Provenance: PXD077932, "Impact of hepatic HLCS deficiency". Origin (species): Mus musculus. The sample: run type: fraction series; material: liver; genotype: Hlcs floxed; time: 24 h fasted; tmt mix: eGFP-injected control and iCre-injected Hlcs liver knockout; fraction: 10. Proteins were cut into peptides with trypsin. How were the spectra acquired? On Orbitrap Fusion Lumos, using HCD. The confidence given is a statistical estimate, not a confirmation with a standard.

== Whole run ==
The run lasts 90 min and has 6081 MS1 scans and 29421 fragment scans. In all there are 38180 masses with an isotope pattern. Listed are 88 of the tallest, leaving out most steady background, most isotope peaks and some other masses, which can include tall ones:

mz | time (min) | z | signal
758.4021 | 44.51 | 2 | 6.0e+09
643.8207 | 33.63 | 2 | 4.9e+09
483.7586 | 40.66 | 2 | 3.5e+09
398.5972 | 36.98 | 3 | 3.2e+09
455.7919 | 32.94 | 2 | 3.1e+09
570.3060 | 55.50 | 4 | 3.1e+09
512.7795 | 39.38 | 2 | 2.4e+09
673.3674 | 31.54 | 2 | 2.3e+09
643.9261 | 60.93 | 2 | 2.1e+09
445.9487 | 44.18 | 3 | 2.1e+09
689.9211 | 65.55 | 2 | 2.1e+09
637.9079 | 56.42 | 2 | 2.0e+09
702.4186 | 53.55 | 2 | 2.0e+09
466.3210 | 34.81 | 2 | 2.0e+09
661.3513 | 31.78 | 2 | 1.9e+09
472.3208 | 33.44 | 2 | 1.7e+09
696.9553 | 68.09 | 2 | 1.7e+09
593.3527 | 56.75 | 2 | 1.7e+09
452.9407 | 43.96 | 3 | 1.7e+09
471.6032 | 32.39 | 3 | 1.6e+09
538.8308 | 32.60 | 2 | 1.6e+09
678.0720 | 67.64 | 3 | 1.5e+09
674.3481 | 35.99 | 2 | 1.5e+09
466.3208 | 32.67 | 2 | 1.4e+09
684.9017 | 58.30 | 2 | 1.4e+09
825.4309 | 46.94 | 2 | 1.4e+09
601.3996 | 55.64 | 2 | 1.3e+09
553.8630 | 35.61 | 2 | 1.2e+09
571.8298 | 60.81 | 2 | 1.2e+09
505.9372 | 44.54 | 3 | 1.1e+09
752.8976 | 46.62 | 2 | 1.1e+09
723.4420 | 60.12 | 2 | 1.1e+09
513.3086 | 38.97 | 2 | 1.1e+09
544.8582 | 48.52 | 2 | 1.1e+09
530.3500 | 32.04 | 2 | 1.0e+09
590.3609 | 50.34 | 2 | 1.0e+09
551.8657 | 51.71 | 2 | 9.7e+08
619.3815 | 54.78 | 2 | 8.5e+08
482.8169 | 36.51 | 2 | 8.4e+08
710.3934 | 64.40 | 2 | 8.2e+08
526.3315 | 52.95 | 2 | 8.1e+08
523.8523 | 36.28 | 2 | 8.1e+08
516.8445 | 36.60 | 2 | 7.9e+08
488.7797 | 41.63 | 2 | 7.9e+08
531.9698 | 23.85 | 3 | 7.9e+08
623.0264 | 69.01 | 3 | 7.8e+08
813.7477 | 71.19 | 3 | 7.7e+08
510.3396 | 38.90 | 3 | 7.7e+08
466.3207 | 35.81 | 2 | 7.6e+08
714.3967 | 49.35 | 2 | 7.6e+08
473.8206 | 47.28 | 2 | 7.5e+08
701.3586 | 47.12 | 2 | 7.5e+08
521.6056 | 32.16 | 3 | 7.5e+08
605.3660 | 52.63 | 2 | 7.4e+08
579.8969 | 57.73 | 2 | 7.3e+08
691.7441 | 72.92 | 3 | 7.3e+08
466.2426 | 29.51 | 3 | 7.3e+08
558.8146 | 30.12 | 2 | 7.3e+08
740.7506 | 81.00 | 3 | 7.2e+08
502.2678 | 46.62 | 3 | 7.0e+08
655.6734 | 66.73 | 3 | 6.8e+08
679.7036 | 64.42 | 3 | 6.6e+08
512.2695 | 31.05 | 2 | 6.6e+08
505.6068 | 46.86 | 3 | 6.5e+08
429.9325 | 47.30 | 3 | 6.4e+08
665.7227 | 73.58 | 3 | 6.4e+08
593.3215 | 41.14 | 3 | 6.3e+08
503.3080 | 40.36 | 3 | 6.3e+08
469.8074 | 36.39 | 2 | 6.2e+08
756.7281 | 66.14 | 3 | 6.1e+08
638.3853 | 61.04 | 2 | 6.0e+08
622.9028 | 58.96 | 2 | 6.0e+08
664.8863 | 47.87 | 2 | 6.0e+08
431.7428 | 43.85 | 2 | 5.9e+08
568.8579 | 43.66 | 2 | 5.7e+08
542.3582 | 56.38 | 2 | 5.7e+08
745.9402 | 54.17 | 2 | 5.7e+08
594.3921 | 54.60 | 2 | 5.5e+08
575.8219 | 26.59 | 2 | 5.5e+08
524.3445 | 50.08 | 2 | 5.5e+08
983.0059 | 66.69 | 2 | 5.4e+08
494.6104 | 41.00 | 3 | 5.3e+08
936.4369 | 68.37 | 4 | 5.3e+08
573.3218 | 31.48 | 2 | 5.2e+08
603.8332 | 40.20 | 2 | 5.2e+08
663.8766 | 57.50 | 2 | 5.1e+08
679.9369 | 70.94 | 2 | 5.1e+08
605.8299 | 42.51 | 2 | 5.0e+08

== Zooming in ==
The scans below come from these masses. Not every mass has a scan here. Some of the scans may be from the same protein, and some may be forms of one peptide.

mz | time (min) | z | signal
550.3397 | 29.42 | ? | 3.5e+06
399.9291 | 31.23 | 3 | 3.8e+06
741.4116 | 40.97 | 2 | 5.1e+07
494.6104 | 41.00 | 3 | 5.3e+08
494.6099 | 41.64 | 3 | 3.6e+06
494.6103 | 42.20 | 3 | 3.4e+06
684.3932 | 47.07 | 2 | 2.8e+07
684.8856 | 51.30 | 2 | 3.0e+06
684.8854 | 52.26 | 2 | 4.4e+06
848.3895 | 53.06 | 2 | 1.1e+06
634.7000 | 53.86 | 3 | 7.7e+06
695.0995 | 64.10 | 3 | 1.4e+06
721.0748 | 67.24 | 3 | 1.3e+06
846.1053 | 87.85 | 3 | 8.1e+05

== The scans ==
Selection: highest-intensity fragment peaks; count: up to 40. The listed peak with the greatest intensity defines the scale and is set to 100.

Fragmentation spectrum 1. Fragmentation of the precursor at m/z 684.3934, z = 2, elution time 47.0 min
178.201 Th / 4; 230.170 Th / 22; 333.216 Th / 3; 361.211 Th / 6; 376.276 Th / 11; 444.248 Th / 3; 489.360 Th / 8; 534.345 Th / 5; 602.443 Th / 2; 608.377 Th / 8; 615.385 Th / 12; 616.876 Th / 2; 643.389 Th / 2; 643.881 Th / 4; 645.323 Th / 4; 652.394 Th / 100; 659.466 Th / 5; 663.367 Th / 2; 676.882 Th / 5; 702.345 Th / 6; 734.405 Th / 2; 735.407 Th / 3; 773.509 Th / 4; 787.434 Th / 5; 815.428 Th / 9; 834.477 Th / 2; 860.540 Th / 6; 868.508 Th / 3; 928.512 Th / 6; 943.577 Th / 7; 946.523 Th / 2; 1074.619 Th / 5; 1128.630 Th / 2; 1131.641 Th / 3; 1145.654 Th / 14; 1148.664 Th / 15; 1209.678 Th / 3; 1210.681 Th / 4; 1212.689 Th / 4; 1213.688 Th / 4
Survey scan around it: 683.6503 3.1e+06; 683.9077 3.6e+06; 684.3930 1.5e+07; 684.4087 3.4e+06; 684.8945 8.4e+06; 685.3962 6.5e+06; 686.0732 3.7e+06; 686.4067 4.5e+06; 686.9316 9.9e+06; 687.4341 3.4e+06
Possible sequences:
  [+229.1629]-MM[+15.9949]SNGILK[+229.1629]: fairly high, 85%
Source protein: Adenosylhomocysteinase (Ahcy, P50247)
Peaks accounted for: 376.276 [y1] | 489.360 [y2] | 602.443 [y3] | 659.466 [y4] | 773.509 [y5] | 860.540 [y6] | 361.211 [b1] | 943.577 [y7-CH4SO] | 444.248 [b2-CH4SO] | 645.323 [b4-CH4SO] | 702.345 [b5-CH4SO] | 815.428 [b6-CH4SO] | 928.512 [b7-CH4SO] | 333.216 [a1] | 652.394 [parent-CH4SO++] | 230.170 [cleaved tag]

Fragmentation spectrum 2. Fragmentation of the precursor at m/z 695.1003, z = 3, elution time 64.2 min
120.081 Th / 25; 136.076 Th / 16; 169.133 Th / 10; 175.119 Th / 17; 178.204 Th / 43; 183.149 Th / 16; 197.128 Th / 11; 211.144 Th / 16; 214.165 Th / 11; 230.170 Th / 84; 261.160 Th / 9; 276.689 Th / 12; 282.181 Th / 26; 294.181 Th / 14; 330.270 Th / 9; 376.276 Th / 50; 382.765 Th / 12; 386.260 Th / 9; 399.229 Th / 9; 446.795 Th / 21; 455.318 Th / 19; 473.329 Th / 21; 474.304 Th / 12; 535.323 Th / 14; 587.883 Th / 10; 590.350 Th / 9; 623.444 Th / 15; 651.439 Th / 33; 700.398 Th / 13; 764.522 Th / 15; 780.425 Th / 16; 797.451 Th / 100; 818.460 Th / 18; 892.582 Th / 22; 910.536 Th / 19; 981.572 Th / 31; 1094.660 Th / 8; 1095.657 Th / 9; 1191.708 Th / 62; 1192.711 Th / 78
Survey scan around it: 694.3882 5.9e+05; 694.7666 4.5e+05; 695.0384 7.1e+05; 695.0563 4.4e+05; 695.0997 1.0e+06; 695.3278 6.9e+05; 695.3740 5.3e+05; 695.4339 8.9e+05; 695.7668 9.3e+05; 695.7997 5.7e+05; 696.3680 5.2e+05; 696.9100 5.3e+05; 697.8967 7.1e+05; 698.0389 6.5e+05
Possible sequences:
  K[+229.1629]PPVLQPLALPPELSVR: fairly high, 95%
Source protein: Phosphoribosylformylglycinamidine synthase (Pfas, Q5SUR0)
Peaks accounted for: 175.119 [y1] | 474.304 [y4] | 700.398 [y6] | 797.451 [y7] | 399.229 [y7++] | 910.536 [y8] | 981.572 [y9] | 1094.660 [y10] | 1191.708 [y11] | 455.318 [b2] | 276.689 [b3++] | 651.439 [b4] | 764.522 [b5] | 382.765 [b5++] | 892.582 [b6] | 446.795 [b6++] | 780.425 [y7-NH3] | 330.270 [a1] | 623.444 [a4] | 169.133 [internal PV-CO] | 183.149 [internal PL-CO] | 197.128 [internal PV] | 211.144 [internal PL] | 282.181 [internal PLA] | 294.181 [internal PPV] | 535.323 [internal PPVLQ] | 230.170 [cleaved tag] | 1095.657 [y10 isotope] | 1192.711 [y11 isotope]

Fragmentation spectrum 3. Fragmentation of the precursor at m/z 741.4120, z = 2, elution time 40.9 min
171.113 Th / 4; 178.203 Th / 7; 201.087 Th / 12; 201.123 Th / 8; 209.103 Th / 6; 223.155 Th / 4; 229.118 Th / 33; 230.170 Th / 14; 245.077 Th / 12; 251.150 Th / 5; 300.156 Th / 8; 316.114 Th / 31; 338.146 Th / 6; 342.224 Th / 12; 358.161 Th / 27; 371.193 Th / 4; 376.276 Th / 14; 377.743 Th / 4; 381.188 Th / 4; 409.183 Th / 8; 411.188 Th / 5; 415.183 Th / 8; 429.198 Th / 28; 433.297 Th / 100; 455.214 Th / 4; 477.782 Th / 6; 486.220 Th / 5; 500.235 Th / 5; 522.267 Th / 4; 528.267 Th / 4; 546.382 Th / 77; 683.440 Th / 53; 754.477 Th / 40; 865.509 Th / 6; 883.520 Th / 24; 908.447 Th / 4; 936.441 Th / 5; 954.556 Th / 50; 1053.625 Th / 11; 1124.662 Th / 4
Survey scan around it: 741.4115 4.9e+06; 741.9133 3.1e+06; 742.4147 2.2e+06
Possible sequences:
  LDEAVAEAHLGK[+229.1629]: high, 99%
Source protein: Adenosylhomocysteinase (Ahcy, P50247)
Peaks accounted for: 376.276 [y1] | 433.297 [y2] | 546.382 [y3] | 683.440 [y4] | 754.477 [y5] | 883.520 [y6] | 954.556 [y7] | 477.782 [y7++] | 1053.625 [y8] | 1124.662 [y9] | 229.118 [b2] | 358.161 [b3] | 429.198 [b4] | 528.267 [b5] | 936.441 [b9] | 865.509 [y6-H2O] | 411.188 [b4-H2O] | 201.123 [a2] | 908.447 [a9] | 171.113 [internal AV] | 201.087 [internal EA] | 209.103 [internal AH] | 223.155 [internal HL-CO] | 245.077 [internal DE] | 251.150 [internal HL] | 300.156 [internal EAV] | 316.114 [internal DEA] | 338.146 [internal EAH] | 371.193 [internal EAVA] | 409.183 [internal AEAH] | 415.183 [internal DEAV] | 230.170 [cleaved tag]

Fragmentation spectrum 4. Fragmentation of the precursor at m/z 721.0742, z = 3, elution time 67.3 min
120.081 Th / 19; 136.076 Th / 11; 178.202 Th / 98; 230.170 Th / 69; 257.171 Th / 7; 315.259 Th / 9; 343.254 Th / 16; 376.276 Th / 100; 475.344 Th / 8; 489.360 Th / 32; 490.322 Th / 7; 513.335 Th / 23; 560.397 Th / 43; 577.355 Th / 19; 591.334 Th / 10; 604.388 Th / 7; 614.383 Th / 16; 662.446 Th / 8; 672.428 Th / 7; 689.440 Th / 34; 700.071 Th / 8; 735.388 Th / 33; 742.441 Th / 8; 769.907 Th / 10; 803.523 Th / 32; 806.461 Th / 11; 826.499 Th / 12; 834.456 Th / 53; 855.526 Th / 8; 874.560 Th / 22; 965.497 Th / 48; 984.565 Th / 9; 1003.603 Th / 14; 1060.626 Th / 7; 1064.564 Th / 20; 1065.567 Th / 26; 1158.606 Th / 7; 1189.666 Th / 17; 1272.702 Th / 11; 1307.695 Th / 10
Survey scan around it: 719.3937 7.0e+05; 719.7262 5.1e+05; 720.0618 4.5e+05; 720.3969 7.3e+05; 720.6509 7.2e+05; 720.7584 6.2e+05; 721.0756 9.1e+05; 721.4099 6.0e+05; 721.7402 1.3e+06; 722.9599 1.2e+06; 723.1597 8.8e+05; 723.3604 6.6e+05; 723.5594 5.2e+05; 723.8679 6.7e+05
Possible sequences:
  [+229.1629]-VFDSGVMVIELQTHK[+229.1629]: high, 99%
Source protein: Vacuolar protein-sorting-associated protein 36 (Vps36, Q91XD6)
Peaks accounted for: 376.276 [y1] | 513.335 [y2] | 257.171 [y2++] | 614.383 [y3] | 742.441 [y4] | 855.526 [y5] | 984.565 [y6] | 591.334 [b3] | 735.388 [b5] | 834.456 [b6] | 965.497 [b7] | 1064.564 [b8] | 806.461 [a6] | 120.081 [Imm-F] | 230.170 [cleaved tag] | 1065.567 [b8 isotope]

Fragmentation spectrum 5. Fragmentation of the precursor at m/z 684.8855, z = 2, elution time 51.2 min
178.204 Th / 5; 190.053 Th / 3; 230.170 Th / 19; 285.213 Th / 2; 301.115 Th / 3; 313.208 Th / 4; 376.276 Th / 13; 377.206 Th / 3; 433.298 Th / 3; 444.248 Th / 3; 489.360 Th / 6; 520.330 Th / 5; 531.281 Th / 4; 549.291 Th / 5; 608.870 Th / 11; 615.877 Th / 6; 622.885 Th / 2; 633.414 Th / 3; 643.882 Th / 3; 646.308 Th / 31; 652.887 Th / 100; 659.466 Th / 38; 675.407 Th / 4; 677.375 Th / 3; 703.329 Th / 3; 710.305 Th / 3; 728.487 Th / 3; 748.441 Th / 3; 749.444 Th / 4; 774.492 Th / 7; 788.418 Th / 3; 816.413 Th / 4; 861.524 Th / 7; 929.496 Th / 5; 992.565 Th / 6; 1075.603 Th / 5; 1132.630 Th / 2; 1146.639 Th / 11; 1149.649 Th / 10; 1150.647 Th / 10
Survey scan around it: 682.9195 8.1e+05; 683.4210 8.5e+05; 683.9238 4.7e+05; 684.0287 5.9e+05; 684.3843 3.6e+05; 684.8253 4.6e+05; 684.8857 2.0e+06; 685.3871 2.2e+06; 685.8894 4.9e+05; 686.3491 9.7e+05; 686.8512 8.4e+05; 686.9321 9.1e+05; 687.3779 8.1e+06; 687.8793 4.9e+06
Compared with scan 1, the neutral mass is about 0.98 Da heavier. Recurring here: that scan's y1, y2 and y4. Shifted by that mass: scan 1's y5 to 774.492, y6 to 861.524.
Possible sequences:
  [+229.1629]-M[+15.9949]MSN[+0.9840]GILK[+229.1629]: high, 99%
Source protein: Adenosylhomocysteinase (Ahcy, P50247)
Peaks accounted for: 376.276 [y1] | 489.360 [y2] | 659.466 [y4] | 774.492 [y5] | 861.524 [y6] | 992.565 [y7] | 377.206 [b1] | 710.305 [b4] | 444.248 [b2-CH4SO] | 531.281 [b3-CH4SO] | 646.308 [b4-CH4SO] | 703.329 [b5-CH4SO] | 816.413 [b6-CH4SO] | 929.496 [b7-CH4SO] | 652.887 [parent-CH4SO++] | 230.170 [cleaved tag]

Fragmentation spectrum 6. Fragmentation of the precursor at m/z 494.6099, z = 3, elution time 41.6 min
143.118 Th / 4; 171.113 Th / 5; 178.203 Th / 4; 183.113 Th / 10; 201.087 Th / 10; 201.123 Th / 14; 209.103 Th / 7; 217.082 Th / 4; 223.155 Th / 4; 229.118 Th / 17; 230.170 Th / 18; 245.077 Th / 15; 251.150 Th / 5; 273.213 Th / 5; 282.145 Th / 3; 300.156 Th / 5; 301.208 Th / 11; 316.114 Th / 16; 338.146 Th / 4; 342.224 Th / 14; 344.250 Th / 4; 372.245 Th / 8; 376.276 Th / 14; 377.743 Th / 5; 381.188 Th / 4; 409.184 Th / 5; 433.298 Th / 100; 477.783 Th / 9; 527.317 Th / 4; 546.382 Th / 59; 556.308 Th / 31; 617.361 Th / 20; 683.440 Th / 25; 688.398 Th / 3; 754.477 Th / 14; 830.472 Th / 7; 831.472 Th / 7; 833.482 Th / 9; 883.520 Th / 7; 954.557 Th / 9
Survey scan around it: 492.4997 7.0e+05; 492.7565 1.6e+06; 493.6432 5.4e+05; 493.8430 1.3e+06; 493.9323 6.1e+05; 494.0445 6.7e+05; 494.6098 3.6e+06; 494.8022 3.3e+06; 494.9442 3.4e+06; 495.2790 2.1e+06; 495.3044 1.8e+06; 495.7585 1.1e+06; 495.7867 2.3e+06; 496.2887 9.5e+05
Same neutral mass as scan 3, at another charge. Shared peaks include scan 3's y1, y2, y3, y4, y5, y6, y7 and y7++.
Possible sequences:
  LDEAVAEAHLGK[+229.1629]: high, 98%
Source protein: Adenosylhomocysteinase (Ahcy, P50247)
Peaks accounted for: 376.276 [y1] | 433.298 [y2] | 546.382 [y3] | 683.440 [y4] | 342.224 [y4++] | 754.477 [y5] | 377.743 [y5++] | 883.520 [y6] | 954.557 [y7] | 477.783 [y7++] | 527.317 [y8++] | 229.118 [b2] | 201.123 [a2] | 143.118 [internal AV-CO] | 171.113 [internal AV] | 201.087 [internal EA] | 209.103 [internal AH] | 217.082 [internal DE-CO] | 223.155 [internal HL-CO] | 245.077 [internal DE] | 251.150 [internal HL] | 282.145 [internal EAV-H2O] | 300.156 [internal EAV] | 316.114 [internal DEA] | 338.146 [internal EAH] | 409.184 [internal AEAH] | 230.170 [cleaved tag]

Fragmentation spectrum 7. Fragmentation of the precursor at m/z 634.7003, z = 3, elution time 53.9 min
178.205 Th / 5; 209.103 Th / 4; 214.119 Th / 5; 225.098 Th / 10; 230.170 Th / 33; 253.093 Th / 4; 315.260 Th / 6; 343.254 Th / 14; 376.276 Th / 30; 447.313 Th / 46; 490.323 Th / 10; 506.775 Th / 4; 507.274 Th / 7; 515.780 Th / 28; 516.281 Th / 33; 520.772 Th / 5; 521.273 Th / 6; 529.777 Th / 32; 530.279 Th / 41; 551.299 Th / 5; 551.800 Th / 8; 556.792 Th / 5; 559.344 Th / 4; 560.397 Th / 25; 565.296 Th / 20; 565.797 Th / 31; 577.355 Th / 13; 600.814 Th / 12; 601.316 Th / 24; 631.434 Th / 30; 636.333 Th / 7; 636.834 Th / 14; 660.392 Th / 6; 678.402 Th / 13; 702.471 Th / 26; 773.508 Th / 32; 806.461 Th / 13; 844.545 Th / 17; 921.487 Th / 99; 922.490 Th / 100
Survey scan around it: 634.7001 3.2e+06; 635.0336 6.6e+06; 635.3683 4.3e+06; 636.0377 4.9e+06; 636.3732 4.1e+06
Possible sequences:
  [+229.1629]-IFSTQDHAAAAIAK[+229.1629]: high, 99%
Source protein: Adenosylhomocysteinase (Ahcy, P50247)
Peaks accounted for: 376.276 [y1] | 447.313 [y2] | 560.397 [y3] | 631.434 [y4] | 702.471 [y5] | 773.508 [y6] | 844.545 [y7] | 343.254 [b1] | 490.323 [b2] | 577.355 [b3] | 678.402 [b4] | 806.461 [b5] | 921.487 [b6] | 529.777 [b7++] | 565.296 [b8++] | 600.814 [b9++] | 636.333 [b10++] | 559.344 [b3-H2O] | 660.392 [b4-H2O] | 520.772 [b7-H2O++] | 315.260 [a1] | 209.103 [internal HA] | 214.119 [internal AAA] | 225.098 [internal DH-CO] | 253.093 [internal DH] | 230.170 [cleaved tag] | 521.273 [b7-H2O++ isotope] | 530.279 [b7++ isotope] | 922.490 [b6 isotope]

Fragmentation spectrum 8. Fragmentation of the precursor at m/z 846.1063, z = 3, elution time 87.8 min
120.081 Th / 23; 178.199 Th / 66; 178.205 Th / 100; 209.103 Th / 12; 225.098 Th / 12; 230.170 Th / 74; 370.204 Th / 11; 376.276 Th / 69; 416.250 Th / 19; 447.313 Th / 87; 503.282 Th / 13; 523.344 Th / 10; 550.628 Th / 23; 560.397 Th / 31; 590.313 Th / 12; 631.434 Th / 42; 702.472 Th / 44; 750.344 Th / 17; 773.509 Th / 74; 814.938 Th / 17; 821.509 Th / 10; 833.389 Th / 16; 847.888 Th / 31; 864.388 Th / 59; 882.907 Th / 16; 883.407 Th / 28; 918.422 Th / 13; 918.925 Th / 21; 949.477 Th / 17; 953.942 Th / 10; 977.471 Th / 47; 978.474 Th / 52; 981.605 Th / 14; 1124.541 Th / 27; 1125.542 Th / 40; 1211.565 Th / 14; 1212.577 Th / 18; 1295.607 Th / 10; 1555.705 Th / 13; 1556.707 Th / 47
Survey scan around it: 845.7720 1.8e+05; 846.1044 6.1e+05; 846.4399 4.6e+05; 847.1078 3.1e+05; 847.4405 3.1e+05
Against scan 7, the neutral mass is about 634.22 Da heavier. Recurring here: that scan's y1, y2, y3, y4, y5 and y6. Shifted by that mass: that scan's b1 to 977.471 (b6 here), b2 to 1124.541 (b7 here), b3 to 1211.565 (b8 here), b6 to 1555.705 (b11 here).
Possible sequences:
  [+229.1629]-WSSC[+57.0215]NIFSTQDHAAAAIAK[+229.1629]: high, 99%
Source protein: Adenosylhomocysteinase (Ahcy, P50247)
Peaks accounted for: 376.276 [y1] | 447.313 [y2] | 560.397 [y3] | 631.434 [y4] | 702.472 [y5] | 773.509 [y6] | 981.605 [y8] | 416.250 [b1] | 503.282 [b2] | 590.313 [b3] | 750.344 [b4] | 864.388 [b5] | 977.471 [b6] | 1124.541 [b7] | 1211.565 [b8] | 1555.705 [b11] | 949.477 [a6] | 209.103 [internal HA] | 120.081 [Imm-F] | 230.170 [cleaved tag] | 978.474 [b6 isotope] | 1212.577 [b8 isotope]

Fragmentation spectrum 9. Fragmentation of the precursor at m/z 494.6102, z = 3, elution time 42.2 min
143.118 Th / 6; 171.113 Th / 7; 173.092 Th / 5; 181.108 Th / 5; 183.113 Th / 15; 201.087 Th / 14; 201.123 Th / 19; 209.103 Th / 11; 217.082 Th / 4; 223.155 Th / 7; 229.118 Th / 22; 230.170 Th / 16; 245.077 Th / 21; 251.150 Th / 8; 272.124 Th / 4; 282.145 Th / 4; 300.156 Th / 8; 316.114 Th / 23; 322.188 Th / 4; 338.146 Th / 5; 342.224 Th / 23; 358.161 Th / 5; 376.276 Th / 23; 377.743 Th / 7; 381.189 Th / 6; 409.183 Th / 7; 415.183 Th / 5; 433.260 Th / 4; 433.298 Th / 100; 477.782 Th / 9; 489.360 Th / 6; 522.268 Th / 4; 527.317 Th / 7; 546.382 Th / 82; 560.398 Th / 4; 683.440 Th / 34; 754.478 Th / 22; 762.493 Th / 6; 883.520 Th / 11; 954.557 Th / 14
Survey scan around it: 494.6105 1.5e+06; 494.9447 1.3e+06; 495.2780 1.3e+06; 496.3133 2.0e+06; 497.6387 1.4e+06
Same neutral mass as scan 3, at another charge. Recurring here: that scan's y1, y2, y3, y4, y5, y6, y7 and y7++.
Possible sequences:
  LDEAVAEAHLGK[+229.1629]: high, 99%
Source protein: Adenosylhomocysteinase (Ahcy, P50247)
Peaks accounted for: 376.276 [y1] | 433.298 [y2] | 546.382 [y3] | 683.440 [y4] | 342.224 [y4++] | 754.478 [y5] | 377.743 [y5++] | 883.520 [y6] | 954.557 [y7] | 477.782 [y7++] | 527.317 [y8++] | 229.118 [b2] | 358.161 [b3] | 433.260 [y6-H2O++] | 201.123 [a2] | 143.118 [internal AV-CO] | 171.113 [internal AV] | 173.092 [internal EA-CO] | 181.108 [internal AH-CO] | 201.087 [internal EA] | 209.103 [internal AH] | 217.082 [internal DE-CO] | 223.155 [internal HL-CO] | 245.077 [internal DE] | 251.150 [internal HL] | 272.124 [internal AEA] | 282.145 [internal EAV-H2O] | 300.156 [internal EAV] | 316.114 [internal DEA] | 322.188 [internal AHL] | 338.146 [internal EAH] | 409.183 [internal AEAH] | 415.183 [internal DEAV] | 230.170 [cleaved tag]

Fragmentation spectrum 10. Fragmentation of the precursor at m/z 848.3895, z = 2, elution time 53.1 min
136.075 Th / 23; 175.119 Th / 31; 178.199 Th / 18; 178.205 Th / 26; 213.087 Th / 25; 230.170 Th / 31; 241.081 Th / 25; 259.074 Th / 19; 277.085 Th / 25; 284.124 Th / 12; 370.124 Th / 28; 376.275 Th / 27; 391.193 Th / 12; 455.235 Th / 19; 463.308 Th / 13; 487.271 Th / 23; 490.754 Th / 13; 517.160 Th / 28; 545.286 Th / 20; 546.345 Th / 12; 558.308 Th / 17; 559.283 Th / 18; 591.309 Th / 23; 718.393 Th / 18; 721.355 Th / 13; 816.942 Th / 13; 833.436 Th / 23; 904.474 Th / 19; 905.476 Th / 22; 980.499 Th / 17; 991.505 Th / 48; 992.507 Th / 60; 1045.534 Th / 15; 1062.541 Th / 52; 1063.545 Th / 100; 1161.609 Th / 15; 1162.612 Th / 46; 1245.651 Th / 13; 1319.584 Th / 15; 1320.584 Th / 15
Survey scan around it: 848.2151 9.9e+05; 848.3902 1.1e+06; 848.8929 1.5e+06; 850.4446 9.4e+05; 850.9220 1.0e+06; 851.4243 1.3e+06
Possible sequences:
  EEEM[+15.9949]VASALETVSER: high, 99%
Source protein: Vacuolar protein-sorting-associated protein 36 (Vps36, Q91XD6)
Peaks accounted for: 175.119 [y1] | 391.193 [y3] | 591.309 [y5] | 833.436 [y7] | 904.474 [y8] | 991.505 [y9] | 1062.541 [y10] | 1161.609 [y11] | 241.081 [b2-H2O] | 370.124 [b3-H2O] | 517.160 [b4-H2O]

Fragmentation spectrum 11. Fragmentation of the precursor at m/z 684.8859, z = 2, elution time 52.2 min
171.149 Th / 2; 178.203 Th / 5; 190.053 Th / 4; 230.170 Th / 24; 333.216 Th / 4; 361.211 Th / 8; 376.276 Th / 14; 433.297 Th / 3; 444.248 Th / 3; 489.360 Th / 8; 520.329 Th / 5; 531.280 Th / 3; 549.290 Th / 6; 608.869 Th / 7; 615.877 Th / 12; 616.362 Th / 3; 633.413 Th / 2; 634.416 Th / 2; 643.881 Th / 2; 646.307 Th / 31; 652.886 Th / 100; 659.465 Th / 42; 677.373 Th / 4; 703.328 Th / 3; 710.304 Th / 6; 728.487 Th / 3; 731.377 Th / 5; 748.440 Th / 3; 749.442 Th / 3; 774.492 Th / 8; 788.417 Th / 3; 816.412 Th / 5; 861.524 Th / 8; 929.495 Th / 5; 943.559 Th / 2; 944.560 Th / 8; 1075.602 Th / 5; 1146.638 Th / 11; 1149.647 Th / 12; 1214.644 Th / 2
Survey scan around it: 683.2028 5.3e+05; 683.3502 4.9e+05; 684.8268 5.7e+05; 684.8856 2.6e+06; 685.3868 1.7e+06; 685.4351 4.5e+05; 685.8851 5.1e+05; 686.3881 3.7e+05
Same precursor as scan 5. A modification may sit on another residue here, which would move the fragments between the two sites. The peaks in common include scan 5's b4, y1, y2, y4, y5 and y6.
Possible sequences:
  [+229.1629]-MM[+15.9949]SN[+0.9840]GILK[+229.1629]: fairly high, 95%
  [+229.1629]-M[+15.9949]MSN[+0.9840]GILK[+229.1629]: very low, 5%
Positional isomers that this scan does not fully resolve.
Source protein: Adenosylhomocysteinase (Ahcy, P50247)
Peaks accounted for (best match): 376.276 [y1] | 489.360 [y2] | 659.465 [y4] | 774.492 [y5] | 861.524 [y6] | 361.211 [b1] | 710.304 [b4] | 944.560 [y7-CH4SO] | 444.248 [b2-CH4SO] | 531.280 [b3-CH4SO] | 646.307 [b4-CH4SO] | 703.328 [b5-CH4SO] | 816.412 [b6-CH4SO] | 929.495 [b7-CH4SO] | 333.216 [a1] | 652.886 [parent-CH4SO++] | 230.170 [cleaved tag]

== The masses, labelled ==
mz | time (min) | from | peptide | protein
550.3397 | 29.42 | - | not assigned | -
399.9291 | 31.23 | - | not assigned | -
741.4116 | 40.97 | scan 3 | LDEAVAEAHLGK[+229.1629] | Ahcy
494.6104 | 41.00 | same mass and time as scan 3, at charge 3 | LDEAVAEAHLGK[+229.1629] | Ahcy
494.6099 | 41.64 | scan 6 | LDEAVAEAHLGK[+229.1629] | Ahcy
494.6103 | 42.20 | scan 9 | LDEAVAEAHLGK[+229.1629] | Ahcy
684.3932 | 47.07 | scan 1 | [+229.1629]-MM[+15.9949]SNGILK[+229.1629] | Ahcy
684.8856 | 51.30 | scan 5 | [+229.1629]-M[+15.9949]MSN[+0.9840]GILK[+229.1629] | Ahcy
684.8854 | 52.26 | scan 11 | [+229.1629]-MM[+15.9949]SN[+0.9840]GILK[+229.1629] (site uncertain) | Ahcy
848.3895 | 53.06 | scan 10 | EEEM[+15.9949]VASALETVSER | Vps36
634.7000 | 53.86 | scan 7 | [+229.1629]-IFSTQDHAAAAIAK[+229.1629] | Ahcy
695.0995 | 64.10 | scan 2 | K[+229.1629]PPVLQPLALPPELSVR | Pfas
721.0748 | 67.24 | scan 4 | [+229.1629]-VFDSGVMVIELQTHK[+229.1629] | Vps36
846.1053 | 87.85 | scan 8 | [+229.1629]-WSSC[+57.0215]NIFSTQDHAAAAIAK[+229.1629] | Ahcy

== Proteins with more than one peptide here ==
- Scans 1, 3, 5, 6, 7, 8, 9 and 11: 4 peptides of Adenosylhomocysteinase (Ahcy, P50247). These scans cover residues 76-94, 167-174 and 390-401 of its 432 residues.
- Scans 4 and 10: 2 peptides of Vacuolar protein-sorting-associated protein 36 (Vps36, Q91XD6). These scans cover residues 305-334 of its 386 residues.